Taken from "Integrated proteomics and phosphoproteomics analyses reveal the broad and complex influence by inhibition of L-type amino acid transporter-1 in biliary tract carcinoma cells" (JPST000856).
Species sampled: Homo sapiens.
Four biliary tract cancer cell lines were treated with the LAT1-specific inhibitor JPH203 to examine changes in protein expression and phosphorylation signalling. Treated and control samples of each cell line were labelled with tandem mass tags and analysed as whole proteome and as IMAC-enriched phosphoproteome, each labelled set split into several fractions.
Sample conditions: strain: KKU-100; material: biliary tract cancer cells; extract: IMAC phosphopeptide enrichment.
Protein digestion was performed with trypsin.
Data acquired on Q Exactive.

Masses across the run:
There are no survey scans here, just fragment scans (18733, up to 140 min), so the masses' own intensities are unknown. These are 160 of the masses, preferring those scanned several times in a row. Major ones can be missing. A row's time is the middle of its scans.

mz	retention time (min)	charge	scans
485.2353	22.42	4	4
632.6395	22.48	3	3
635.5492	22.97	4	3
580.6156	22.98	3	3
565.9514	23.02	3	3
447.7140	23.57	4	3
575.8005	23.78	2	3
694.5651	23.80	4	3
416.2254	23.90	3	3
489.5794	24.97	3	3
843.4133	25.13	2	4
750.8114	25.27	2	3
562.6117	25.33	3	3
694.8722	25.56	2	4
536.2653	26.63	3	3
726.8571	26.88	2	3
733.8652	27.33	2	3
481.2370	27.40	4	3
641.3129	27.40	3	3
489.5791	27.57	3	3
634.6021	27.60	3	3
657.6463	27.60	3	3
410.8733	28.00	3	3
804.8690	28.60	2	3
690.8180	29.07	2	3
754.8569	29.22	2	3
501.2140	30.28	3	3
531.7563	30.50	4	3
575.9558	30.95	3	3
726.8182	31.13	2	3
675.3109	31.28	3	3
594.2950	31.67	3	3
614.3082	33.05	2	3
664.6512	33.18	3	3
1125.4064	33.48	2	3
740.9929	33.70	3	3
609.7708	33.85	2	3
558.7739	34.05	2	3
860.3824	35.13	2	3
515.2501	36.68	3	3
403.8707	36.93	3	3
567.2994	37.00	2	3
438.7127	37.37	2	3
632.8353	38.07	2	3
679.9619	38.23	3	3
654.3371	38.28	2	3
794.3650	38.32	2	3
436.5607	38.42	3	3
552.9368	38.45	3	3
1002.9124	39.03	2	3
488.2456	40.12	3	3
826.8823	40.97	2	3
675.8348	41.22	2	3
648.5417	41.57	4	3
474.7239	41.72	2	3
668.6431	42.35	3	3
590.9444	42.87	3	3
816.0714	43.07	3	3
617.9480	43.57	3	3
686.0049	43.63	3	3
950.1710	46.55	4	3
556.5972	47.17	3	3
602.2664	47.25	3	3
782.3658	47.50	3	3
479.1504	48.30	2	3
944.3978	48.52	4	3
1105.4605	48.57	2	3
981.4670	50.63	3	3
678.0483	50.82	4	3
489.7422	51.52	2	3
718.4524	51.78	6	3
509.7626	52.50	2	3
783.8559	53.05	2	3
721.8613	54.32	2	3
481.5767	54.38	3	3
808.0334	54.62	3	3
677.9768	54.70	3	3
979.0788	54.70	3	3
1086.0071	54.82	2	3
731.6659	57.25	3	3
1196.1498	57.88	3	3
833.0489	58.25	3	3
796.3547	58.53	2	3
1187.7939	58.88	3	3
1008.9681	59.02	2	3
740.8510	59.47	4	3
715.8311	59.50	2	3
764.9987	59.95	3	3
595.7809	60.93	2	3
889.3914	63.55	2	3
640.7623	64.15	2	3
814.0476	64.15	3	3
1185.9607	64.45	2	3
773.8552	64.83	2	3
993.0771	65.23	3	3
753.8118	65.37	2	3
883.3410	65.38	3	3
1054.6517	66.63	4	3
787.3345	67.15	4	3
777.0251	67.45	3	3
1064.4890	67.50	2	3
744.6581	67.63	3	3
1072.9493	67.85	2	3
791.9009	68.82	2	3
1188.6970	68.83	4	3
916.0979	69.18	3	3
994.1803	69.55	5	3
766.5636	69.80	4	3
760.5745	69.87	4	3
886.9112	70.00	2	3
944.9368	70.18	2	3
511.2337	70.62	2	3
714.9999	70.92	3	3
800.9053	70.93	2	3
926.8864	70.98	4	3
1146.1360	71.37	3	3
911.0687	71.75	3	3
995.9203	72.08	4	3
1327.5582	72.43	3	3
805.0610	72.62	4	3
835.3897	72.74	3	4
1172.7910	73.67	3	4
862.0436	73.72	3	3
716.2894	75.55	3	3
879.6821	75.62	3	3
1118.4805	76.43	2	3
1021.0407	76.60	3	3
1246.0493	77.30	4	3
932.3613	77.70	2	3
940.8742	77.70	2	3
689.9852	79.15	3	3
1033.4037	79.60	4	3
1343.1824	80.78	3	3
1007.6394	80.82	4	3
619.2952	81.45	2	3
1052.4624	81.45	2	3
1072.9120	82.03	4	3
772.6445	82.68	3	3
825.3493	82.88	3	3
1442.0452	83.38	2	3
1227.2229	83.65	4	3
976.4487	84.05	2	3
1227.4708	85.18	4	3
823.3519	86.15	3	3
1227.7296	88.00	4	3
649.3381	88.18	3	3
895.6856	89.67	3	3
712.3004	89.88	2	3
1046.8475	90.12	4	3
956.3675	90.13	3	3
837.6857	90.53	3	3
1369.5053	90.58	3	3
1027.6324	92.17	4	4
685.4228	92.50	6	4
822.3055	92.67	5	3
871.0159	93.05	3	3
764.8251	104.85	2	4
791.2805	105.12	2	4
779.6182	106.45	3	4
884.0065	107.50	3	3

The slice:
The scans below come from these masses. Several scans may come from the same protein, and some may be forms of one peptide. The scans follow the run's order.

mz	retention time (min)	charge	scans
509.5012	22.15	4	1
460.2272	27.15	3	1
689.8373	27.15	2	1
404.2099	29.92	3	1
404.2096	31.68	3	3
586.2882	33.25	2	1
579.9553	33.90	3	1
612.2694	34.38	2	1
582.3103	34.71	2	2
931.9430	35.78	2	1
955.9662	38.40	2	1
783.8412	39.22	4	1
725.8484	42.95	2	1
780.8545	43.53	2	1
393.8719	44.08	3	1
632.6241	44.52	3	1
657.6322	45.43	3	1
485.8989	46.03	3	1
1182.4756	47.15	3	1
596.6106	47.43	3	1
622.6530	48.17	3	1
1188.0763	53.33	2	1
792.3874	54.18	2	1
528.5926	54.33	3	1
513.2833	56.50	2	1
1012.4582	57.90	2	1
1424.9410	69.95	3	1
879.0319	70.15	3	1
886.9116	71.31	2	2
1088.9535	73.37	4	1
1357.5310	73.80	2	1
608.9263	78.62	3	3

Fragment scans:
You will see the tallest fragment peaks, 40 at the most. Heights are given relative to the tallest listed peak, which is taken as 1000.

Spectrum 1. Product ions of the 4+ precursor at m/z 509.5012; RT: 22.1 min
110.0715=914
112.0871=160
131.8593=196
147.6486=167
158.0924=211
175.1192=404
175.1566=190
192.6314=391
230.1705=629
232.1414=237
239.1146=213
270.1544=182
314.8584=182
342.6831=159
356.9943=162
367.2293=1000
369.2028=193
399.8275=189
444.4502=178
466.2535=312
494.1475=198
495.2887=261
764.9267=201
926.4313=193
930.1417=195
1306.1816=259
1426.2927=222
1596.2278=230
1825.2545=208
Ranking:
1. (+229.16)-HQIT(+79.97)HTREEQPHGR (55%)
2. (+229.16)-HQITHT(+79.97)REEQPHGR (40%)
Same sequence; the site is what is uncertain.
From: Zinc finger protein 8 (ZNF8, P17098)
Peak labels under the best match: 175.1192 [y(1)] | 232.1414 [y(2)] | 369.2028 [y(3)] | 466.2535 [y(4)] | 367.2293 [b(1)] | 495.2887 [b(2)] | 158.0924 [y(1)-NH3] | 239.1146 [HT internal] | 110.0715 [immonium H] | 112.0871 [immonium R-NH3] | 230.1705 [cleaved tag]

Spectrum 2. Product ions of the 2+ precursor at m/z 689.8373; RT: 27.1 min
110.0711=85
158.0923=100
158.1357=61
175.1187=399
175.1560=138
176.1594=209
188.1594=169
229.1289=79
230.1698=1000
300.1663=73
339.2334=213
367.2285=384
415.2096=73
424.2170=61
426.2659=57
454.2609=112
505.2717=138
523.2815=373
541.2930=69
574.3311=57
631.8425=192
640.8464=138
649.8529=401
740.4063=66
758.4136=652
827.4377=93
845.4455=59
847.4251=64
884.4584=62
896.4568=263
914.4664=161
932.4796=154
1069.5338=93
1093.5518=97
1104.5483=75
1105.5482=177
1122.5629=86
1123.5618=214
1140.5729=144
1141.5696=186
Ranking:
1. (+229.16)-HSS(+79.97)PSGTVAAR (95%)
From: Adenomatous polyposis coli protein (APC, P25054)
Peak labels: 175.1187 [y(1)] | 574.3311 [y(6)] | 758.4136 [y(8)] | 367.2285 [b(1)] | 454.2609 [b(2)] | 158.0923 [y(1)-NH3] | 229.1289 [y(2)-NH3] | 300.1663 [y(3)-NH3] | 740.4063 [y(8)-H2O] | 827.4377 [y(9)-H3PO4] | 914.4664 [y(10)-H3PO4] | 523.2815 [b(3)-H3PO4] | 339.2334 [a(1)] | 426.2659 [a(2)] | 640.8464 [parent-H3PO4++] | 110.0711 [immonium H] | 230.1698 [cleaved tag]

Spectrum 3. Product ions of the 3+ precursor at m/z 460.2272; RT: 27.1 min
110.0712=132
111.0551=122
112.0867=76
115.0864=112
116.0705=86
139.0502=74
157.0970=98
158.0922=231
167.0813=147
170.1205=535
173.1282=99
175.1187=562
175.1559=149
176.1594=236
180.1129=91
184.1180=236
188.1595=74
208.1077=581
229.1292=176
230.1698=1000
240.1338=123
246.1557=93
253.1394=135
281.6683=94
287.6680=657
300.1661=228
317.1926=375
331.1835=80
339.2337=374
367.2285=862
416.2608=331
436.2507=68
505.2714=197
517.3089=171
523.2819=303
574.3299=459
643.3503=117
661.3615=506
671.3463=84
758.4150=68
Same neutral mass as scan 2, in a different charge state and at about the same time. Shared peaks include that scan's b(1), y(1), y(6) and y(8).
Ranking:
1. (+229.16)-HSS(+79.97)PSGTVAAR (65%)
2. (+229.16)-HS(+79.97)SPSGTVAAR (35%)
Same sequence; the site is what is uncertain.
From: Adenomatous polyposis coli protein (APC, P25054)
Peak labels under the best match: 175.1187 [y(1)] | 246.1557 [y(2)] | 317.1926 [y(3)] | 416.2608 [y(4)] | 517.3089 [y(5)] | 574.3299 [y(6)] | 287.6680 [y(6)++] | 661.3615 [y(7)] | 331.1835 [y(7)++] | 758.4150 [y(8)] | 367.2285 [b(1)] | 184.1180 [b(1)++] | 158.0922 [y(1)-NH3] | 229.1292 [y(2)-NH3] | 300.1661 [y(3)-NH3] | 643.3503 [y(7)-H2O] | 436.2507 [b(2)-H2O] | 523.2819 [b(3)-H3PO4] | 339.2337 [a(1)] | 110.0712 [immonium H] | 112.0867 [immonium R-NH3] | 230.1698 [cleaved tag]

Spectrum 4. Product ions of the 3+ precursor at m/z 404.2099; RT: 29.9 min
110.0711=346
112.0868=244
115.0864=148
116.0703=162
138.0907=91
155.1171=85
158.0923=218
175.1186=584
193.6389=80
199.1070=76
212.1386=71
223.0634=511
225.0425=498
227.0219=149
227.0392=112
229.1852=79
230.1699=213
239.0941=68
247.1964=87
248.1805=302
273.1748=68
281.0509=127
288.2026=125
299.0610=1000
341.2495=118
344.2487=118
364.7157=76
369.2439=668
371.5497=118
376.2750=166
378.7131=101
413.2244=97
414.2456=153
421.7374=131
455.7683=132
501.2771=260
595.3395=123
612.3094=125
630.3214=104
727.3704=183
Ranking:
1. (+229.16)-RPESGS(+79.97)IR (98%)
From: SLIT-ROBO Rho GTPase-activating protein 2 (SRGAP2, O75044)
Peak labels: 175.1186 [y(1)] | 288.2026 [y(2)] | 193.6389 [b(1)++] | 378.7131 [b(5)++] | 158.0923 [y(1)-NH3] | 414.2456 [y(4)-H3PO4] | 501.2771 [y(5)-H3PO4] | 630.3214 [y(6)-H3PO4] | 727.3704 [y(7)-H3PO4] | 595.3395 [b(3)-NH3] | 413.2244 [b(6)-H3PO4++] | 371.5497 [parent-H3PO4+++] | 112.0868 [immonium R-NH3] | 230.1699 [cleaved tag]

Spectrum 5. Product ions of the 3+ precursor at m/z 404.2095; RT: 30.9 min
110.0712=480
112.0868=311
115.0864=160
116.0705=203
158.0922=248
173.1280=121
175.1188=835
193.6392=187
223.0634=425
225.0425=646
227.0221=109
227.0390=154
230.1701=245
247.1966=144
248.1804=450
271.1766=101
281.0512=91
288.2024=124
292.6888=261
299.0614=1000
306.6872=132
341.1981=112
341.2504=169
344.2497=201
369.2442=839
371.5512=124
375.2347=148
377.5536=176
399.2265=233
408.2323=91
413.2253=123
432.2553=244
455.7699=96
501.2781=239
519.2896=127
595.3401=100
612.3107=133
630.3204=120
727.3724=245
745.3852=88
Same precursor as scan 4. A modification may sit on another residue here, which would move the fragments between the two sites. Recurring here: that scan's b(1)++, y(1) and y(2).
Ranking:
1. (+229.16)-RPES(+79.97)GSIR (99%)
From: SLIT-ROBO Rho GTPase-activating protein 2 (SRGAP2, O75044)
Peak labels: 175.1188 [y(1)] | 288.2024 [y(2)] | 375.2347 [y(3)] | 432.2553 [y(4)] | 193.6392 [b(1)++] | 306.6872 [b(3)++] | 158.0922 [y(1)-NH3] | 271.1766 [y(2)-NH3] | 501.2781 [y(5)-H3PO4] | 630.3204 [y(6)-H3PO4] | 727.3724 [y(7)-H3PO4] | 595.3401 [b(3)-NH3] | 341.1981 [b(4)-H3PO4++] | 413.2253 [b(6)-H3PO4++] | 371.5512 [parent-H3PO4+++] | 112.0868 [immonium R-NH3] | 230.1701 [cleaved tag]

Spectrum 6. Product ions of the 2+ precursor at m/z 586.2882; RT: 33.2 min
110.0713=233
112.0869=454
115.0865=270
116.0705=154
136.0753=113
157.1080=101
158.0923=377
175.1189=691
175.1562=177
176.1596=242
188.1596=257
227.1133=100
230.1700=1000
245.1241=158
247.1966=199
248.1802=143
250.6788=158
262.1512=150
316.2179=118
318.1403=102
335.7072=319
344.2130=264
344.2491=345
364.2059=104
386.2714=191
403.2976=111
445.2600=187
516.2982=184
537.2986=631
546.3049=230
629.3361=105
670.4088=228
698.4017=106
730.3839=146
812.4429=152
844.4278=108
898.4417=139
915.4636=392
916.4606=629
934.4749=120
Ranking:
1. (+229.16)-NTAS(+79.97)LNSR (98%)
From: Krev interaction trapped protein 1 (KRIT1, O00522)
Peak labels: 175.1189 [y(1)] | 262.1512 [y(2)] | 344.2130 [b(1)] | 445.2600 [b(2)] | 516.2982 [b(3)] | 157.1080 [y(1)-H2O] | 158.0923 [y(1)-NH3] | 245.1241 [y(2)-NH3] | 629.3361 [y(6)-H3PO4] | 730.3839 [y(7)-H3PO4] | 698.4017 [b(5)-H3PO4] | 812.4429 [b(6)-H3PO4] | 316.2179 [a(1)] | 537.2986 [parent-H3PO4++] | 112.0869 [immonium R-NH3] | 230.1700 [cleaved tag]

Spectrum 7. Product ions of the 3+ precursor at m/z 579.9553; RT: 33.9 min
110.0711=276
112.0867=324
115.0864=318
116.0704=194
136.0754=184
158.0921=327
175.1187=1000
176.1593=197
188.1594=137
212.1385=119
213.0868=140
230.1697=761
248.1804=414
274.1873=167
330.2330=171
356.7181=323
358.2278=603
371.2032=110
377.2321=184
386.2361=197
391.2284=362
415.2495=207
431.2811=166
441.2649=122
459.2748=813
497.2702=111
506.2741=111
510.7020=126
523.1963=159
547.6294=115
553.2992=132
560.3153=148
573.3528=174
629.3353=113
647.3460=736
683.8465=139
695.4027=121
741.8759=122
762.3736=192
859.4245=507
Ranking:
1. (+229.16)-QTPRS(+79.97)PDSTANVR (85%)
2. (+229.16)-QT(+79.97)PRSPDSTANVR (10%)
Same sequence; the site is what is uncertain.
From: SLIT-ROBO Rho GTPase-activating protein 2 (SRGAP2, O75044) (or a close relative)
Peak labels under the best match: 175.1187 [y(1)] | 274.1873 [y(2)] | 560.3153 [y(5)] | 647.3460 [y(6)] | 762.3736 [y(7)] | 859.4245 [y(8)] | 358.2278 [b(1)] | 459.2748 [b(2)] | 356.7181 [b(4)++] | 158.0921 [y(1)-NH3] | 371.2032 [y(3)-NH3] | 629.3353 [y(6)-H2O] | 441.2649 [b(2)-H2O] | 695.4027 [b(4)-NH3] | 391.2284 [b(5)-H3PO4++] | 497.2702 [b(7)-H3PO4++] | 683.8465 [b(11)-H3PO4++] | 330.2330 [a(1)] | 431.2811 [a(2)] | 213.0868 [PD internal] | 112.0867 [immonium R-NH3] | 230.1697 [cleaved tag]

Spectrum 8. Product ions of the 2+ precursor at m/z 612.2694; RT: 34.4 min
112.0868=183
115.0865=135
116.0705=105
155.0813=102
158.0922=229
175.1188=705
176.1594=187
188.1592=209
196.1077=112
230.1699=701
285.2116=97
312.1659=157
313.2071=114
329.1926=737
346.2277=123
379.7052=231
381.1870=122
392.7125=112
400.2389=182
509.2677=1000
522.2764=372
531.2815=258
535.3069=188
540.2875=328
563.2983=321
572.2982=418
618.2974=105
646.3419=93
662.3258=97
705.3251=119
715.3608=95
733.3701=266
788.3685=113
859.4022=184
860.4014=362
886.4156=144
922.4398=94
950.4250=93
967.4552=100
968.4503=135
Ranking:
1. (+229.16)-M(+15.99)SYTS(+79.97)PGR (75%)
2. (+229.16)-M(+15.99)SYT(+79.97)SPGR (5%)
3. other (20%)
Same sequence; the site is what is uncertain.
From: Adenomatous polyposis coli protein (APC, P25054)
Peak labels under the best match: 175.1188 [y(1)] | 329.1926 [y(3)] | 158.0922 [y(1)-NH3] | 312.1659 [y(3)-NH3] | 662.3258 [y(6)-H3PO4] | 400.2389 [b(2)-CH4SO] | 563.2983 [b(3)-CH4SO] | 112.0868 [immonium R-NH3] | 230.1699 [cleaved tag]

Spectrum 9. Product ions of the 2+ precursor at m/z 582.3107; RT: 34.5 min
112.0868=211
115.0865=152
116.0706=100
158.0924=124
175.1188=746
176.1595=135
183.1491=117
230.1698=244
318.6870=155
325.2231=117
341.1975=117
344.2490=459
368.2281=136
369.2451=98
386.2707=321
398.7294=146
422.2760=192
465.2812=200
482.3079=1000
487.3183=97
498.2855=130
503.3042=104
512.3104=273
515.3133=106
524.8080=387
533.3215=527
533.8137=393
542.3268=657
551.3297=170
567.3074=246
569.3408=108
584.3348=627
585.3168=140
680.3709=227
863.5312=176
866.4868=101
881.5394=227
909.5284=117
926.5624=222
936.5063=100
Ranking:
1. (+229.16)-RES(+79.97)PPIR (99%)
From: Nuclear receptor corepressor 1 (NCOR1, O75376)
Peak labels: 175.1188 [y(1)] | 482.3079 [y(4)] | 386.2707 [b(1)] | 515.3133 [b(2)] | 158.0924 [y(1)-NH3] | 368.2281 [y(3)-NH3] | 465.2812 [y(4)-NH3] | 551.3297 [y(5)-H3PO4] | 680.3709 [y(6)-H3PO4] | 498.2855 [b(2)-NH3] | 584.3348 [b(3)-H3PO4] | 341.1975 [b(4)-H3PO4++] | 487.3183 [a(2)] | 533.3215 [parent-H3PO4++] | 112.0868 [immonium R-NH3] | 230.1698 [cleaved tag]

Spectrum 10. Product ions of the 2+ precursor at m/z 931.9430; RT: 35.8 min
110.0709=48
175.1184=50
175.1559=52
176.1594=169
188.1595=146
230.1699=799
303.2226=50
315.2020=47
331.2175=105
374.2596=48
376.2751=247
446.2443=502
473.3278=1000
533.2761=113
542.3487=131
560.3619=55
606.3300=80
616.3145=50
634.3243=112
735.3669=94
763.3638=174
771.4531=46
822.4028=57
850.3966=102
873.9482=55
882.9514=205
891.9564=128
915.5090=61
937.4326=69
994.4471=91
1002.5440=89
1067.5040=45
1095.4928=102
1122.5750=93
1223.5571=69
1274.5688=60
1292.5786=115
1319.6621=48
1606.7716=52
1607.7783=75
Ranking:
1. (+229.16)-TDSTESSGTQS(+79.97)PK(+229.16) (99%)
From: Adenomatous polyposis coli protein (APC, P25054)
Peak labels: 376.2751 [y(1)] | 473.3278 [y(2)] | 331.2175 [b(1)] | 446.2443 [b(2)] | 533.2761 [b(3)] | 634.3243 [b(4)] | 763.3638 [b(5)] | 850.3966 [b(6)] | 937.4326 [b(7)] | 994.4471 [b(8)] | 1095.4928 [b(9)] | 1223.5571 [b(10)] | 542.3487 [y(3)-H3PO4] | 771.4531 [y(5)-H3PO4] | 915.5090 [y(7)-H3PO4] | 1002.5440 [y(8)-H3PO4] | 1319.6621 [y(11)-H3PO4] | 616.3145 [b(4)-H2O] | 1292.5786 [b(11)-H3PO4] | 303.2226 [a(1)] | 606.3300 [a(4)] | 735.3669 [a(5)] | 822.4028 [a(6)] | 1067.5040 [a(9)] | 882.9514 [parent-H3PO4++] | 230.1699 [cleaved tag]

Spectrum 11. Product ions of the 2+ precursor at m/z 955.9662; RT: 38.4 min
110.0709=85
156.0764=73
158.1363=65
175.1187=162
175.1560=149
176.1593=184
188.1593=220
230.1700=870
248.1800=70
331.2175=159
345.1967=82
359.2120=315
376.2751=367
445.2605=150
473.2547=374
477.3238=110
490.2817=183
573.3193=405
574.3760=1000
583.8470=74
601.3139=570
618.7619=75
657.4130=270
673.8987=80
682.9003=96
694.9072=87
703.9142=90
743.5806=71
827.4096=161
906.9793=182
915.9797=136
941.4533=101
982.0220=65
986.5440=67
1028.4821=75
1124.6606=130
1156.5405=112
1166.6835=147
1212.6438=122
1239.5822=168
Ranking:
1. (+229.16)-ENQPENSQT(+79.97)PTK(+229.16) (99%)
From: Cell division cycle protein 20 homolog (CDC20, Q12834)
Peak labels: 376.2751 [y(1)] | 477.3238 [y(2)] | 574.3760 [y(3)] | 359.2120 [b(1)] | 473.2547 [b(2)] | 601.3139 [b(3)] | 827.4096 [b(5)] | 941.4533 [b(6)] | 1028.4821 [b(7)] | 1156.5405 [b(8)] | 657.4130 [y(4)-H3PO4] | 986.5440 [y(7)-H3PO4] | 1212.6438 [y(9)-H3PO4] | 1239.5822 [b(9)-H3PO4] | 331.2175 [a(1)] | 445.2605 [a(2)] | 573.3193 [a(3)] | 906.9793 [parent-H3PO4++] | 230.1700 [cleaved tag]

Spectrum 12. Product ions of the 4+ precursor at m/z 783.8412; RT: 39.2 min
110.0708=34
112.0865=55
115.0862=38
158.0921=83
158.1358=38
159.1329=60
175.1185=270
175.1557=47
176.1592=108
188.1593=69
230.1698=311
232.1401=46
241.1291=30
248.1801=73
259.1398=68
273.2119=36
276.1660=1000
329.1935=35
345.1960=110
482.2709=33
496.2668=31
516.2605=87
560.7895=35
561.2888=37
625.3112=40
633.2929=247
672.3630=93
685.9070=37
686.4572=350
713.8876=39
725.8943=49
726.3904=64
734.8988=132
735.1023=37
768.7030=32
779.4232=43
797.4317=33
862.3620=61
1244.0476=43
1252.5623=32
Ranking:
1. (+229.16)-DC(+57.02)K(+229.16)EEENK(+229.16)S(+79.97)S(+79.97)SEGGDAGNDTR (30%)
2. (+229.16)-DC(+57.02)K(+229.16)EEENK(+229.16)SS(+79.97)S(+79.97)EGGDAGNDTR (30%)
3. (+229.16)-DC(+57.02)K(+229.16)EEENK(+229.16)S(+79.97)SS(+79.97)EGGDAGNDTR (30%)
Same sequence; the site is what is uncertain.
From: Hepatoma-derived growth factor-related protein 3 (HDGFL3, Q9Y3E1)
Peak labels under the best match: 175.1185 [y(1)] | 276.1660 [y(2)] | 633.2929 [y(6)] | 862.3620 [y(9)] | 345.1960 [b(1)] | 496.2668 [b(4)++] | 560.7895 [b(5)++] | 625.3112 [b(6)++] | 158.0921 [y(1)-NH3] | 259.1398 [y(2)-NH3] | 112.0865 [immonium R-NH3] | 230.1698 [cleaved tag] | 561.2888 [b(5)++ M+1]

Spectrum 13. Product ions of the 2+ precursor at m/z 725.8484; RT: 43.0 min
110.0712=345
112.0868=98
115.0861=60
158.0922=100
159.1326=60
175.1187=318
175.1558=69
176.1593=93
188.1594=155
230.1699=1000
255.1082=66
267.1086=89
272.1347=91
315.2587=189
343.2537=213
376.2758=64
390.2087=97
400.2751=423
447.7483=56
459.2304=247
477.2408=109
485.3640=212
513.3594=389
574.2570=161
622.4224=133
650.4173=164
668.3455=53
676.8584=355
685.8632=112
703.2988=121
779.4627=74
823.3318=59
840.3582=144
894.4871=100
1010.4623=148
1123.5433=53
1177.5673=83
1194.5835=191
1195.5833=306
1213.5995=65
Ranking:
1. (+229.16)-LGIHEDS(+79.97)TNR (95%)
From: Heat shock protein HSP 90-beta (HSP90AB1, P08238)
Peak labels: 175.1187 [y(1)] | 390.2087 [y(3)] | 343.2537 [b(1)] | 400.2751 [b(2)] | 513.3594 [b(3)] | 650.4173 [b(4)] | 779.4627 [b(5)] | 894.4871 [b(6)] | 447.7483 [b(6)++] | 158.0922 [y(1)-NH3] | 272.1347 [y(2)-NH3] | 459.2304 [y(4)-H3PO4] | 574.2570 [y(5)-H3PO4] | 703.2988 [y(6)-H3PO4] | 840.3582 [y(7)-H3PO4] | 1010.4623 [y(9)-H3PO4] | 315.2587 [a(1)] | 485.3640 [a(3)] | 622.4224 [a(4)] | 676.8584 [parent-H3PO4++] | 267.1086 [HE internal] | 110.0712 [immonium H] | 112.0868 [immonium R-NH3] | 230.1699 [cleaved tag]

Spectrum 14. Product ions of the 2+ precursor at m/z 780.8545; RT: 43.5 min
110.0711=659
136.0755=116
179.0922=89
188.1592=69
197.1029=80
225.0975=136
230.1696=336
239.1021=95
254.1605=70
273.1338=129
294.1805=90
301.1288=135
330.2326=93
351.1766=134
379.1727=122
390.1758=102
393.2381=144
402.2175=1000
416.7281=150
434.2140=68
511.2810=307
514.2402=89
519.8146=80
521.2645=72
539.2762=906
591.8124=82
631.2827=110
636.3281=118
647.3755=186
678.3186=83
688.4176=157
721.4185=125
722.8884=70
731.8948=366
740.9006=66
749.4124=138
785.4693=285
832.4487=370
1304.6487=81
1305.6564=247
Ranking:
1. (+229.16)-GDHPLT(+79.97)PGSHYA (99%)
From: Calcium release-activated calcium channel protein 1 (ORAI1, Q96D31)
Peak labels: 390.1758 [y(3)] | 631.2827 [y(6)] | 402.2175 [b(2)] | 539.2762 [b(3)] | 636.3281 [b(4)] | 749.4124 [b(5)] | 514.2402 [b(7)++] | 521.2645 [b(3)-H2O] | 832.4487 [b(6)-H3PO4] | 416.7281 [b(6)-H3PO4++] | 511.2810 [a(3)] | 721.4185 [a(5)] | 197.1029 [SH-CO internal] | 225.0975 [SH internal] | 273.1338 [HY-CO internal] | 301.1288 [HY internal] | 379.1727 [PGSH internal] | 110.0711 [immonium H] | 136.0755 [immonium Y] | 230.1696 [cleaved tag]

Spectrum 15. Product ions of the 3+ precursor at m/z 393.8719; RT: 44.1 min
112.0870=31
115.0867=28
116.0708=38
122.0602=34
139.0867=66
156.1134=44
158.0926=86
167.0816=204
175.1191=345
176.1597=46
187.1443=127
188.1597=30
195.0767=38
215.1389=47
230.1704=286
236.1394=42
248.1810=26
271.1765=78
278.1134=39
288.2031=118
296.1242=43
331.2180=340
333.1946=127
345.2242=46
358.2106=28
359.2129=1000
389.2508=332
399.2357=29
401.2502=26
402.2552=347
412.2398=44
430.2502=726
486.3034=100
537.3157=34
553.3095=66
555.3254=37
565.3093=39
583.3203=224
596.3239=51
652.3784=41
Ranking:
1. (+229.16)-EAPS(+79.97)PTLR (99%)
From: Adenomatous polyposis coli protein (APC, P25054)
Peak labels: 175.1191 [y(1)] | 288.2031 [y(2)] | 389.2508 [y(3)] | 486.3034 [y(4)] | 359.2129 [b(1)] | 430.2502 [b(2)] | 158.0926 [y(1)-NH3] | 271.1765 [y(2)-NH3] | 555.3254 [y(5)-H3PO4] | 652.3784 [y(6)-H3PO4] | 412.2398 [b(2)-H2O] | 596.3239 [b(4)-H3PO4] | 331.2180 [a(1)] | 402.2552 [a(2)] | 187.1443 [TL-CO internal] | 215.1389 [TL internal] | 112.0870 [immonium R-NH3] | 230.1704 [cleaved tag]

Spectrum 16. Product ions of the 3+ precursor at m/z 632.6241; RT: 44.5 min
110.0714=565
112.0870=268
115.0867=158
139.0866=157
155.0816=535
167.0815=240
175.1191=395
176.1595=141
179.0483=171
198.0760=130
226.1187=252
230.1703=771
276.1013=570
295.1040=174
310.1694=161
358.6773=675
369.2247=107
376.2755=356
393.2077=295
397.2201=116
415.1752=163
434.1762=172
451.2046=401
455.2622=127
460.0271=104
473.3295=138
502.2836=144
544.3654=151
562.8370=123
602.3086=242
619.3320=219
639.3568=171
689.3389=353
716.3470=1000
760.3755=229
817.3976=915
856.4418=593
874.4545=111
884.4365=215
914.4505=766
Ranking:
1. (+229.16)-GQDWPPGS(+79.97)GSLPC(+57.02)AR picked at isotope +2 (45%)
2. (+229.16)-PYEC(+57.02)AIC(+57.02)QRS(+79.97)FR (5%)
3. other (50%)
The evidence is split between these peptides.
From: Transmembrane protein 132A (TMEM132A, Q24JP5), if the peptide is right
Peak labels under the best match: 175.1191 [y(1)] | 760.3755 [y(7)] | 716.3470 [b(4)] | 502.2836 [a(3)] | 112.0870 [immonium R-NH3] | 230.1703 [cleaved tag]

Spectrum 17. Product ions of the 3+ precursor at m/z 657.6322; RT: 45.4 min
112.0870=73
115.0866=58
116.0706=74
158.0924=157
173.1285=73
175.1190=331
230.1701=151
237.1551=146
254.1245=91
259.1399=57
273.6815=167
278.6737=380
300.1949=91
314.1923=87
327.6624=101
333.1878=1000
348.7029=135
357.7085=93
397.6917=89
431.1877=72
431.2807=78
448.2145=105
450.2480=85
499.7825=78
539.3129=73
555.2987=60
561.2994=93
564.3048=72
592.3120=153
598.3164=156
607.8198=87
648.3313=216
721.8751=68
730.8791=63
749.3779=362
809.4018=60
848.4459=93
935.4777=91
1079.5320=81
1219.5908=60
Ranking:
1. (+229.16)-SRT(+79.97)AS(+79.97)GSSVTSLDGTR (85%)
2. (+229.16)-SRT(+79.97)ASGS(+79.97)SVTSLDGTR (5%)
Same sequence; the site is what is uncertain.
From: Protein NDRG1 (NDRG1, Q92597)
Peak labels under the best match: 175.1190 [y(1)] | 333.1878 [y(3)] | 448.2145 [y(4)] | 561.2994 [y(5)] | 648.3313 [y(6)] | 749.3779 [y(7)] | 848.4459 [y(8)] | 935.4777 [y(9)] | 1079.5320 [y(11)] | 237.1551 [b(2)++] | 327.6624 [b(3)++] | 158.0924 [y(1)-NH3] | 259.1399 [y(2)-NH3] | 431.1877 [y(4)-NH3] | 1219.5908 [y(13)-H3PO4] | 278.6737 [b(3)-H3PO4++] | 314.1923 [b(4)-H3PO4++] | 397.6917 [b(5)-H3PO4++] | 112.0870 [immonium R-NH3] | 230.1701 [cleaved tag]

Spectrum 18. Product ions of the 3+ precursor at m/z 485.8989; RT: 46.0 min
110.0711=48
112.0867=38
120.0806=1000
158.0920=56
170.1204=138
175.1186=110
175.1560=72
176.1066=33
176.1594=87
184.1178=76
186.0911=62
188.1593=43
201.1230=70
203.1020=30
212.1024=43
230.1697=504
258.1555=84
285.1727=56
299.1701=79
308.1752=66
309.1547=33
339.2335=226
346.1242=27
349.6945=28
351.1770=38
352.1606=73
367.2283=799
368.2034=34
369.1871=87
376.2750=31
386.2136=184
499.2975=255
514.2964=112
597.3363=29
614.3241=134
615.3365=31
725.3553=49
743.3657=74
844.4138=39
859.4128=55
Ranking:
1. (+229.16)-HFTEDIQT(+79.97)R (99%)
From: SRSF protein kinase 1 (SRPK1, Q96SB4) (or a close relative)
Peak labels: 175.1186 [y(1)] | 367.2283 [b(1)] | 184.1178 [b(1)++] | 514.2964 [b(2)] | 308.1752 [b(3)++] | 859.4128 [b(5)] | 158.0920 [y(1)-NH3] | 258.1555 [y(2)-H3PO4] | 386.2136 [y(3)-H3PO4] | 499.2975 [y(4)-H3PO4] | 614.3241 [y(5)-H3PO4] | 743.3657 [y(6)-H3PO4] | 844.4138 [y(7)-H3PO4] | 597.3363 [b(3)-H2O] | 299.1701 [b(3)-H2O++] | 339.2335 [a(1)] | 346.1242 [TED internal] | 110.0711 [immonium H] | 112.0867 [immonium R-NH3] | 120.0806 [immonium F] | 230.1697 [cleaved tag]

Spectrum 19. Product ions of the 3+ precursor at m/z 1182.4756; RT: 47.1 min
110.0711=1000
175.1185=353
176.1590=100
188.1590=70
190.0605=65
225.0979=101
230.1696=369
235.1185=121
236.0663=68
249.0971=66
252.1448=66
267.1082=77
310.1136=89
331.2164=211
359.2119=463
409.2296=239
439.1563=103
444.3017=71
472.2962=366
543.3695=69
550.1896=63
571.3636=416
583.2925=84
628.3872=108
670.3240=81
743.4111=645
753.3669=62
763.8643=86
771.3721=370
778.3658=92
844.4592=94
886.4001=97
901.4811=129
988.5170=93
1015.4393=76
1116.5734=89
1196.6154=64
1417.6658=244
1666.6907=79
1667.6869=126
Ranking:
1. (+229.16)-ELVGDTGSQEGDHEPS(+79.97)GS(+79.97)ETEEDTSSSPHR (45%)
2. (+229.16)-ELVGDTGSQEGDHEPS(+79.97)GSET(+79.97)EEDTSSSPHR (30%)
3. (+229.16)-ELVGDTGSQEGDHEPSGS(+79.97)ET(+79.97)EEDTSSSPHR (25%)
Same sequence; the site is what is uncertain.
From: Small integral membrane protein 13 (SMIM13, P0DJ93)
Peak labels under the best match: 175.1185 [y(1)] | 409.2296 [y(3)] | 583.2925 [y(5)] | 670.3240 [y(6)] | 771.3721 [y(7)] | 886.4001 [y(8)] | 1015.4393 [y(9)] | 359.2119 [b(1)] | 472.2962 [b(2)] | 571.3636 [b(3)] | 628.3872 [b(4)] | 743.4111 [b(5)] | 844.4592 [b(6)] | 901.4811 [b(7)] | 988.5170 [b(8)] | 1116.5734 [b(9)] | 1417.6658 [b(12)] | 753.3669 [y(7)-H2O] | 331.2164 [a(1)] | 444.3017 [a(2)] | 543.3695 [a(3)] | 235.1185 [PH internal] | 249.0971 [HE-H2O internal] | 267.1082 [HE internal] | 310.1136 [GDH internal] | 439.1563 [EGDH internal] | 110.0711 [immonium H] | 230.1696 [cleaved tag]

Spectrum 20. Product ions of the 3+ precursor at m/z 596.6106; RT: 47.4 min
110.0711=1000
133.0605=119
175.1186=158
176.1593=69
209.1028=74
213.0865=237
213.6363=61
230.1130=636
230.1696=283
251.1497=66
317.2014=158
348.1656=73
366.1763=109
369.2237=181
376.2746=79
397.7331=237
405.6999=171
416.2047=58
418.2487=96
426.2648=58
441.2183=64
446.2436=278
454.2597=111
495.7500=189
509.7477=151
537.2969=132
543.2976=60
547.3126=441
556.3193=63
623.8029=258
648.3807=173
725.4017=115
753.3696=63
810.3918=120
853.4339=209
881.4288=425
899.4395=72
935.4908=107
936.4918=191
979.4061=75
Ranking:
1. (+229.16)-SHT(+79.97)SEGAHLDITPN (75%)
2. (+229.16)-SHTS(+79.97)EGAHLDITPN (25%)
Same sequence; the site is what is uncertain.
From: Protein NDRG1 (NDRG1, Q92597)
Peak labels under the best match: 133.0605 [y(1)] | 230.1130 [y(2)] | 317.2014 [b(1)] | 454.2597 [b(2)] | 979.4061 [b(7)] | 213.0865 [y(2)-NH3] | 537.2969 [b(3)-H3PO4] | 753.3696 [b(5)-H3PO4] | 810.3918 [b(6)-H3PO4] | 405.6999 [b(6)-H3PO4++] | 881.4288 [b(7)-H3PO4] | 441.2183 [b(7)-H3PO4++] | 509.7477 [b(8)-H3PO4++] | 623.8029 [b(10)-H3PO4++] | 426.2648 [a(2)] | 209.1028 [AH internal] | 251.1497 [HL internal] | 366.1763 [HLD internal] | 110.0711 [immonium H] | 230.1696 [cleaved tag]

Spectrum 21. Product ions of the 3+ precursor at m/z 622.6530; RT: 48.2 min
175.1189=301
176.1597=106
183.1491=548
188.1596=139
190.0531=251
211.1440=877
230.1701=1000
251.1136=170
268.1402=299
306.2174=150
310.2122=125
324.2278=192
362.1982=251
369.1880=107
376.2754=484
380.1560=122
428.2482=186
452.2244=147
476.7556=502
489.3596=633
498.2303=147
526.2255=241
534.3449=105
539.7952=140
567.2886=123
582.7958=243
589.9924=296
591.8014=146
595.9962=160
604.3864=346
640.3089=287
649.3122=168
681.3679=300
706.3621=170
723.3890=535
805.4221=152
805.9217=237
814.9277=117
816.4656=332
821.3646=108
Ranking: not identified

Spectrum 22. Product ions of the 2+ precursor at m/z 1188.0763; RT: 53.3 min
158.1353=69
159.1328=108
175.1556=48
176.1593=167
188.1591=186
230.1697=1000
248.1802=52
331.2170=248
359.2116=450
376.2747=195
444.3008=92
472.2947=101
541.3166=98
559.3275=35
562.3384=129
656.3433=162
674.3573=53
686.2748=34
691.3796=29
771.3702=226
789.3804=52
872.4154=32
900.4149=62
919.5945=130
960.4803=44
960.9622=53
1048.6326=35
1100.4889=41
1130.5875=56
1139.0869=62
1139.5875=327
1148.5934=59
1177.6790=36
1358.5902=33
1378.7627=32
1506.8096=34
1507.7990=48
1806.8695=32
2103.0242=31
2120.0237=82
Ranking:
1. (+229.16)-EIS(+79.97)DDEAEEEK(+229.16)GEK(+229.16) (99%)
From: Heat shock protein HSP 90-beta (HSP90AB1, P08238) (or a close relative)
Peak labels: 376.2747 [y(1)] | 562.3384 [y(3)] | 919.5945 [y(4)] | 1048.6326 [y(5)] | 1177.6790 [y(6)] | 1506.8096 [y(9)] | 359.2116 [b(1)] | 472.2947 [b(2)] | 541.3166 [b(3)-H3PO4] | 656.3433 [b(4)-H3PO4] | 771.3702 [b(5)-H3PO4] | 900.4149 [b(6)-H3PO4] | 1100.4889 [b(8)-H3PO4] | 331.2170 [a(1)] | 444.3008 [a(2)] | 1139.0869 [parent-H3PO4++] | 230.1697 [cleaved tag]

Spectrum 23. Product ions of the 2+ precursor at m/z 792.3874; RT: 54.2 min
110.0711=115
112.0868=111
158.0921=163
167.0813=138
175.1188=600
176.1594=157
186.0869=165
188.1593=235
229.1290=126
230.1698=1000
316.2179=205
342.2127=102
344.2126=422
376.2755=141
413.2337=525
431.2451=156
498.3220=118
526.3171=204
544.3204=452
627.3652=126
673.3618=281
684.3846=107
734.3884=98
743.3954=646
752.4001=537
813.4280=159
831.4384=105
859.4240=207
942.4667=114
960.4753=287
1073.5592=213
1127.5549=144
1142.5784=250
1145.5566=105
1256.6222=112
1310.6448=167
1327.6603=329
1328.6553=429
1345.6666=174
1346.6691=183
Ranking:
1. (+229.16)-NS(+79.97)LTGEEGQLAR (99%)
From: Sphingosine-1-phosphate phosphatase 1 (SGPP1, Q9BX95)
Peak labels: 175.1188 [y(1)] | 544.3204 [y(5)] | 673.3618 [y(6)] | 859.4240 [y(8)] | 960.4753 [y(9)] | 1073.5592 [y(10)] | 344.2126 [b(1)] | 158.0921 [y(1)-NH3] | 229.1290 [y(2)-NH3] | 342.2127 [y(3)-NH3] | 1142.5784 [y(11)-H3PO4] | 413.2337 [b(2)-H3PO4] | 526.3171 [b(3)-H3PO4] | 627.3652 [b(4)-H3PO4] | 684.3846 [b(5)-H3PO4] | 813.4280 [b(6)-H3PO4] | 942.4667 [b(7)-H3PO4] | 1127.5549 [b(9)-H3PO4] | 316.2179 [a(1)] | 743.3954 [parent-H3PO4++] | 186.0869 [GQ internal] | 112.0868 [immonium R-NH3] | 230.1698 [cleaved tag]

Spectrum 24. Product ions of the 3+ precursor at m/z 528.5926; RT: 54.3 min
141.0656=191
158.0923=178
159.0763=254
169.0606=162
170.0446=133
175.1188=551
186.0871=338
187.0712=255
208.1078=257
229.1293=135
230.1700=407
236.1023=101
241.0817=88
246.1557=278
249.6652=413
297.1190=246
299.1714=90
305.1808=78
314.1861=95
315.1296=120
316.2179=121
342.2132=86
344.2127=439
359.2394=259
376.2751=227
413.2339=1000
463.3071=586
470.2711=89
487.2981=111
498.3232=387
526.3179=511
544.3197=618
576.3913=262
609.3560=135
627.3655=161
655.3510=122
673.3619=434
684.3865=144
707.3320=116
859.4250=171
The same neutral mass as scan 23, in a different charge state and at about the same time. Shared peaks include scan 23's b(1), y(1), y(5), y(6) and y(8).
Ranking:
1. (+229.16)-NS(+79.97)LTGEEGQLAR (99%)
From: Sphingosine-1-phosphate phosphatase 1 (SGPP1, Q9BX95)
Peak labels: 175.1188 [y(1)] | 246.1557 [y(2)] | 359.2394 [y(3)] | 487.2981 [y(4)] | 544.3197 [y(5)] | 673.3619 [y(6)] | 859.4250 [y(8)] | 344.2127 [b(1)] | 158.0923 [y(1)-NH3] | 229.1293 [y(2)-NH3] | 342.2132 [y(3)-NH3] | 470.2711 [y(4)-NH3] | 655.3510 [y(6)-H2O] | 413.2339 [b(2)-H3PO4] | 526.3179 [b(3)-H3PO4] | 627.3655 [b(4)-H3PO4] | 707.3320 [b(4)-H2O] | 684.3865 [b(5)-H3PO4] | 316.2179 [a(1)] | 141.0656 [TG-H2O internal] | 159.0763 [TG internal] | 169.0606 [GE-H2O internal] | 186.0871 [GQ internal] | 187.0712 [GE internal] | 297.1190 [EGQ-H2O internal] | 299.1714 [GQL internal] | 315.1296 [EGQ internal] | 230.1700 [cleaved tag]

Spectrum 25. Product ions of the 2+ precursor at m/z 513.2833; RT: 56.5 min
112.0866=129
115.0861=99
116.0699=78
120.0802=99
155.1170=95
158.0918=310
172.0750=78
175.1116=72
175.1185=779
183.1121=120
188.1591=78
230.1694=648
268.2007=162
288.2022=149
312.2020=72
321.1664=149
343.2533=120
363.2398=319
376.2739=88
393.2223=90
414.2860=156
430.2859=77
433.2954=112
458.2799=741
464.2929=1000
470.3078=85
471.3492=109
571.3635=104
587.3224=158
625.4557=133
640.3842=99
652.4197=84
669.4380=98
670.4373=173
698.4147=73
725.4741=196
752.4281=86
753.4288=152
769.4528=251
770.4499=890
Ranking: no peptide assigned

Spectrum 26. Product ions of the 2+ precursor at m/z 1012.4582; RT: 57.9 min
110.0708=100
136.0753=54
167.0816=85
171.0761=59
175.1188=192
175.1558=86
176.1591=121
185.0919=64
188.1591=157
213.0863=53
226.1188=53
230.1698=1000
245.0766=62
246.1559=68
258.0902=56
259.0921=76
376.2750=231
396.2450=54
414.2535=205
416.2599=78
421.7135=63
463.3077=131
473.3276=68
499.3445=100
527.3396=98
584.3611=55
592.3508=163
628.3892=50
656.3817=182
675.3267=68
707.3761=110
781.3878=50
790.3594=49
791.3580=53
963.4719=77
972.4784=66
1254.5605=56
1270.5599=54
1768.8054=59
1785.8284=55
Ranking:
1. (+229.16)-PSIES(+79.97)YSEDDESK(+229.16) (50%)
2. (+229.16)-PSIESYS(+79.97)EDDESK(+229.16) (45%)
Same sequence; the site is what is uncertain.
From: Adenomatous polyposis coli protein (APC, P25054)
Peak labels under the best match: 376.2750 [y(1)] | 463.3077 [y(2)] | 592.3508 [y(3)] | 707.3761 [y(4)] | 414.2535 [b(2)] | 527.3396 [b(3)] | 656.3817 [b(4)] | 1270.5599 [y(9)-H3PO4] | 396.2450 [b(2)-H2O] | 499.3445 [a(3)] | 628.3892 [a(4)] | 963.4719 [parent-H3PO4++] | 136.0753 [immonium Y] | 230.1698 [cleaved tag]

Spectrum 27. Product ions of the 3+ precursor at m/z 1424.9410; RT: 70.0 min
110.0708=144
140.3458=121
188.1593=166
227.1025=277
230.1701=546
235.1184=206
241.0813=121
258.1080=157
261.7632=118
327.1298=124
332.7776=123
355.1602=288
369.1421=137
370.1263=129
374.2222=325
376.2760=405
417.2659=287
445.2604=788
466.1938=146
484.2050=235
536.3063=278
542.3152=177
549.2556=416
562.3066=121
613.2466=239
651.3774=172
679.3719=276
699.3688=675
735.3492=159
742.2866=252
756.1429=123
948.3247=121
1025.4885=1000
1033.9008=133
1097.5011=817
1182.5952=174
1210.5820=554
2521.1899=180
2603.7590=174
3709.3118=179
Ranking:
1. (+229.16)-GSAPHSESDLPEQEEEILGS(+79.97)DDDEQEDPNDYC(+57.02)K(+229.16) (90%)
From: SRSF protein kinase 1 (SRPK1, Q96SB4)
Peak labels: 376.2760 [y(1)] | 536.3063 [y(2)] | 699.3688 [y(3)] | 1025.4885 [y(6)] | 374.2222 [b(2)] | 445.2604 [b(3)] | 542.3152 [b(4)] | 679.3719 [b(5)] | 1097.5011 [b(9)] | 549.2556 [b(9)++] | 1210.5820 [b(10)] | 417.2659 [a(3)] | 651.3774 [a(5)] | 1182.5952 [a(10)] | 227.1025 [PE internal] | 235.1184 [PH internal] | 258.1080 [EQ internal] | 327.1298 [DPN internal] | 355.1602 [PEQ internal] | 484.2050 [PEQE internal] | 613.2466 [PEQEE internal] | 742.2866 [PEQEEE internal] | 110.0708 [immonium H] | 230.1701 [cleaved tag]

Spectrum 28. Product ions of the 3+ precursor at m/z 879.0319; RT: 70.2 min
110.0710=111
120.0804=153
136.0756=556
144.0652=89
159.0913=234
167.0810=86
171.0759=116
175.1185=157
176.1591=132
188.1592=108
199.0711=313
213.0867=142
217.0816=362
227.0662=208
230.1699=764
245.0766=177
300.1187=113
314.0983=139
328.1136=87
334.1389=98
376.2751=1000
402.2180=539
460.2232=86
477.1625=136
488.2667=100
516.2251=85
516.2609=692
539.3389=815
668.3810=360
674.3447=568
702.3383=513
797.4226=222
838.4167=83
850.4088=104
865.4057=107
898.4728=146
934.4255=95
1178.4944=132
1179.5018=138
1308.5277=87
Ranking:
1. (+229.16)-GDNWYS(+79.97)EDEDTDTEEYK(+229.16) picked at isotope +1 (98%)
From: Chaperone Ric-8B (RIC8B, Q9NVN3)
Peak labels: 376.2751 [y(1)] | 539.3389 [y(2)] | 668.3810 [y(3)] | 797.4226 [y(4)] | 898.4728 [y(5)] | 402.2180 [b(2)] | 516.2609 [b(3)] | 702.3383 [b(4)] | 865.4057 [b(5)] | 934.4255 [b(6)-H3PO4] | 1178.4944 [b(8)-H3PO4] | 488.2667 [a(3)] | 674.3447 [a(4)] | 199.0711 [DT-H2O internal] | 217.0816 [DT internal] | 227.0662 [ED-H2O internal] | 245.0766 [ED internal] | 136.0756 [immonium Y] | 159.0913 [immonium W] | 230.1699 [cleaved tag] | 1179.5018 [b(8)-H3PO4 M+1]

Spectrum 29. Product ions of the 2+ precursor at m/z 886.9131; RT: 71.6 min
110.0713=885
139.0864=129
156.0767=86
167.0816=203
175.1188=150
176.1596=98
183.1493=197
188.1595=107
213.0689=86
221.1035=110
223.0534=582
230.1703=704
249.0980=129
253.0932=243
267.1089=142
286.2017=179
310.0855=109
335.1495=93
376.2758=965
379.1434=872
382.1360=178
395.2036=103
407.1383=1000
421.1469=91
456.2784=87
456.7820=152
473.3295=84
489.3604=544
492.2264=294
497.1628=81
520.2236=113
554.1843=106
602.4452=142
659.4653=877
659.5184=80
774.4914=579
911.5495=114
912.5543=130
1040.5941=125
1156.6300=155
Ranking: unassigned

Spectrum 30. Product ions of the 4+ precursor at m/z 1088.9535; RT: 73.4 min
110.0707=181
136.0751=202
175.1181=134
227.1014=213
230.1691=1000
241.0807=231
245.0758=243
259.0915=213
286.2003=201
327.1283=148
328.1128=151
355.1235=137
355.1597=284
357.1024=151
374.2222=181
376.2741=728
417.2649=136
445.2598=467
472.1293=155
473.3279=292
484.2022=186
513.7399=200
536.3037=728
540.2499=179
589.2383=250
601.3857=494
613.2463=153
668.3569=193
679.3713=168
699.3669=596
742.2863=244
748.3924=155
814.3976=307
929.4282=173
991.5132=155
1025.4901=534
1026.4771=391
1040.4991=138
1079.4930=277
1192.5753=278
Against scan 27, this peptide measures about 79.98 Da heavier. Recurring here: that scan's b(2), b(3), b(5), y(1), y(2), y(3) and y(6). Moved by the same mass, divided by the ion's charge: scan 27's b(9)++ to 589.2383.
Ranking:
1. (+229.16)-GSAPHS(+79.97)ESDLPEQEEEILGS(+79.97)DDDEQEDPNDYC(+57.02)K(+229.16) (60%)
2. (+229.16)-GSAPHSES(+79.97)DLPEQEEEILGS(+79.97)DDDEQEDPNDYC(+57.02)K(+229.16) (25%)
Same sequence; the site is what is uncertain.
From: SRSF protein kinase 1 (SRPK1, Q96SB4)
Peak labels under the best match: 376.2741 [y(1)] | 536.3037 [y(2)] | 699.3669 [y(3)] | 814.3976 [y(4)] | 1025.4901 [y(6)] | 374.2222 [b(2)] | 445.2598 [b(3)] | 679.3713 [b(5)] | 589.2383 [b(9)++] | 748.3924 [b(6)-H3PO4] | 1079.4930 [b(9)-H3PO4] | 540.2499 [b(9)-H3PO4++] | 1192.5753 [b(10)-H3PO4] | 417.2649 [a(3)] | 227.1014 [PE internal] | 241.0807 [EE-H2O internal] | 245.0758 [DE internal] | 259.0915 [EE internal] | 327.1283 [DPN internal] | 355.1597 [PEQ internal] | 484.2022 [PEQE internal] | 613.2463 [PEQEE internal] | 742.2863 [PEQEEE internal] | 110.0707 [immonium H] | 136.0751 [immonium Y] | 230.1691 [cleaved tag]

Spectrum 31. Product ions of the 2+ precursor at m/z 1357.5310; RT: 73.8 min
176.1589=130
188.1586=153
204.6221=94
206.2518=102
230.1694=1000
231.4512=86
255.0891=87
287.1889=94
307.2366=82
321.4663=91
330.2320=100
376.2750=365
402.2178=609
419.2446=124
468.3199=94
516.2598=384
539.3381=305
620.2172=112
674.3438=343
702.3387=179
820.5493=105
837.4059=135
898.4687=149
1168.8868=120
Ranking:
1. (+229.16)-GDNWYS(+79.97)EDEDT(+79.97)DTEEYK(+229.16) (45%)
2. (+229.16)-GDNWY(+79.97)S(+79.97)EDEDTDTEEYK(+229.16) (30%)
3. (+229.16)-GDNWY(+79.97)SEDEDT(+79.97)DTEEYK(+229.16) (15%)
Same sequence; the site is what is uncertain.
From: Chaperone Ric-8B (RIC8B, Q9NVN3)
Peak labels under the best match: 376.2750 [y(1)] | 539.3381 [y(2)] | 898.4687 [y(5)] | 287.1889 [b(1)] | 402.2178 [b(2)] | 516.2598 [b(3)] | 702.3387 [b(4)] | 674.3438 [a(4)] | 230.1694 [cleaved tag]

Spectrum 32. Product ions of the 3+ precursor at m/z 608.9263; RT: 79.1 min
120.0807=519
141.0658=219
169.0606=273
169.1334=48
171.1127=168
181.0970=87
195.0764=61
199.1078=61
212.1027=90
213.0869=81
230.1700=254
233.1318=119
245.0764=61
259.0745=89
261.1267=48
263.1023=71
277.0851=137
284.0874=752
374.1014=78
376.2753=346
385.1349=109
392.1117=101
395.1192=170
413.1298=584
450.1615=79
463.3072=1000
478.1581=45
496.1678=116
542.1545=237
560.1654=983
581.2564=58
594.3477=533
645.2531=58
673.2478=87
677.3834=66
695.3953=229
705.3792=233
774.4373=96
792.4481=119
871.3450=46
Ranking:
1. (+42.01)-S(+79.97)GDEM(+15.99)IFDPTMSK(+229.16) (99%)
From: Eukaryotic translation initiation factor 2 subunit 2 (EIF2S2, P20042)
Peak labels: 376.2753 [y(1)] | 463.3072 [y(2)] | 594.3477 [y(3)] | 695.3953 [y(4)] | 792.4481 [y(5)] | 677.3834 [y(4)-H2O] | 774.4373 [y(5)-H2O] | 169.0606 [b(2)-H3PO4] | 284.0874 [b(3)-H3PO4] | 413.1298 [b(4)-H3PO4] | 560.1654 [b(5)-H3PO4] | 673.2478 [b(6)-H3PO4] | 171.1127 [PT-CO internal] | 181.0970 [PT-H2O internal] | 199.1078 [PT internal] | 213.0869 [DP internal] | 233.1318 [M(+15.99)I-CO internal] | 245.0764 [DE internal] | 259.0745 [EM(+15.99)-H2O internal] | 261.1267 [M(+15.99)I internal] | 263.1023 [FD internal] | 277.0851 [EM(+15.99) internal] | 374.1014 [DEM(+15.99)-H2O internal] | 392.1117 [DEM(+15.99) internal] | 120.0807 [immonium F] | 230.1700 [cleaved tag]

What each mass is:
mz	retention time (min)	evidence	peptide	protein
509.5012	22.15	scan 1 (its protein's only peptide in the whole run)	(+229.16)-HQIT(+79.97)HTREEQPHGR (site uncertain)	ZNF8 (rests on one peptide)
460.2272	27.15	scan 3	(+229.16)-HSS(+79.97)PSGTVAAR (site uncertain)	APC
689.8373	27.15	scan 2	(+229.16)-HSS(+79.97)PSGTVAAR	APC
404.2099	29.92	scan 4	(+229.16)-RPESGS(+79.97)IR	SRGAP2
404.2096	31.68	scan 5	(+229.16)-RPES(+79.97)GSIR	SRGAP2
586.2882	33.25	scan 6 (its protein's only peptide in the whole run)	(+229.16)-NTAS(+79.97)LNSR	KRIT1 (rests on one peptide)
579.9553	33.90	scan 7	(+229.16)-QTPRS(+79.97)PDSTANVR (site uncertain)	SRGAP2 (or a close relative)
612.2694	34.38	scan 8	(+229.16)-M(+15.99)SYTS(+79.97)PGR (site uncertain)	APC
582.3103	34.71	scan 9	(+229.16)-RES(+79.97)PPIR	NCOR1
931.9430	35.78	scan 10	(+229.16)-TDSTESSGTQS(+79.97)PK(+229.16)	APC
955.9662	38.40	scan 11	(+229.16)-ENQPENSQT(+79.97)PTK(+229.16)	CDC20
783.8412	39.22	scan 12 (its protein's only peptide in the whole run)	(+229.16)-DC(+57.02)K(+229.16)EEENK(+229.16)S(+79.97)S(+79.97)SEGGDAGNDTR (site uncertain)	HDGFL3 (rests on one peptide)
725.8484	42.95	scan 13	(+229.16)-LGIHEDS(+79.97)TNR	HSP90AB1
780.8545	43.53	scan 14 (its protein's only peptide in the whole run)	(+229.16)-GDHPLT(+79.97)PGSHYA	ORAI1 (rests on one peptide)
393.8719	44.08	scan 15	(+229.16)-EAPS(+79.97)PTLR	APC
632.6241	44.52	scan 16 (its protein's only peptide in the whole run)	(+229.16)-GQDWPPGS(+79.97)GSLPC(+57.02)AR picked at isotope +2 (only a guess)	TMEM132A, if the peptide is right (rests on one peptide)
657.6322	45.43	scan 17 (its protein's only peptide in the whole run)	(+229.16)-SRT(+79.97)AS(+79.97)GSSVTSLDGTR (site uncertain)	NDRG1 (rests on one peptide)
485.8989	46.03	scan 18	(+229.16)-HFTEDIQT(+79.97)R	SRPK1 (or a close relative)
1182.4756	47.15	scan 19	(+229.16)-ELVGDTGSQEGDHEPS(+79.97)GS(+79.97)ETEEDTSSSPHR (site uncertain)	SMIM13
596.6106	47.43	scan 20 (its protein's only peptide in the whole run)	(+229.16)-SHT(+79.97)SEGAHLDITPN (site uncertain)	NDRG1 (rests on one peptide)
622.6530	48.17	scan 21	unlabelled	-
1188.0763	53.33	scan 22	(+229.16)-EIS(+79.97)DDEAEEEK(+229.16)GEK(+229.16)	HSP90AB1 (or a close relative)
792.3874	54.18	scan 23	(+229.16)-NS(+79.97)LTGEEGQLAR	SGPP1
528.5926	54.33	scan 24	(+229.16)-NS(+79.97)LTGEEGQLAR	SGPP1
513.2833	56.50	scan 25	unlabelled	-
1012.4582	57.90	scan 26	(+229.16)-PSIES(+79.97)YSEDDESK(+229.16) (site uncertain)	APC
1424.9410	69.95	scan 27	(+229.16)-GSAPHSESDLPEQEEEILGS(+79.97)DDDEQEDPNDYC(+57.02)K(+229.16)	SRPK1
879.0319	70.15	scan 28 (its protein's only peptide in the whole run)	(+229.16)-GDNWYS(+79.97)EDEDTDTEEYK(+229.16) picked at isotope +1	RIC8B (rests on one peptide)
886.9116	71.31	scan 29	unlabelled	-
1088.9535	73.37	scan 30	(+229.16)-GSAPHS(+79.97)ESDLPEQEEEILGS(+79.97)DDDEQEDPNDYC(+57.02)K(+229.16) (site uncertain)	SRPK1
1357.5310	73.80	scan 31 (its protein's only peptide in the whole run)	(+229.16)-GDNWYS(+79.97)EDEDT(+79.97)DTEEYK(+229.16) (site uncertain)	RIC8B (rests on one peptide)
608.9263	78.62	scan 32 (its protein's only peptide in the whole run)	(+42.01)-S(+79.97)GDEM(+15.99)IFDPTMSK(+229.16)	EIF2S2 (rests on one peptide)

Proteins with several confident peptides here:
- Scans 2, 3, 8, 10, 15 and 26: 5 peptides of Adenomatous polyposis coli protein (APC, P25054). These scans cover residues 981-993, 2364-2371, 2446-2453, 2770-2780 and 2820-2832 of its 2843 residues.
- Scans 4, 5 and 7: 2 peptides of SLIT-ROBO Rho GTPase-activating protein 2 (SRGAP2, O75044). These scans cover residues 202-214 and 840-847 of its 1071 residues. 1 of the peptides could also come from a close relative.
- Scans 13 and 22: 2 peptides of Heat shock protein HSP 90-beta (HSP90AB1, P08238). These scans cover residues 224-237 and 439-448 of its 724 residues. 1 of the peptides could also come from a close relative.
- Scans 17 and 20: 2 peptides of Protein NDRG1 (NDRG1, Q92597). These scans cover residues 326-341 and 364-377 of its 394 residues.
- Scans 18, 27 and 30: 2 peptides of SRSF protein kinase 1 (SRPK1, Q96SB4). These scans cover residues 32-64 and 507-515 of its 655 residues. 1 of the peptides could also come from a close relative.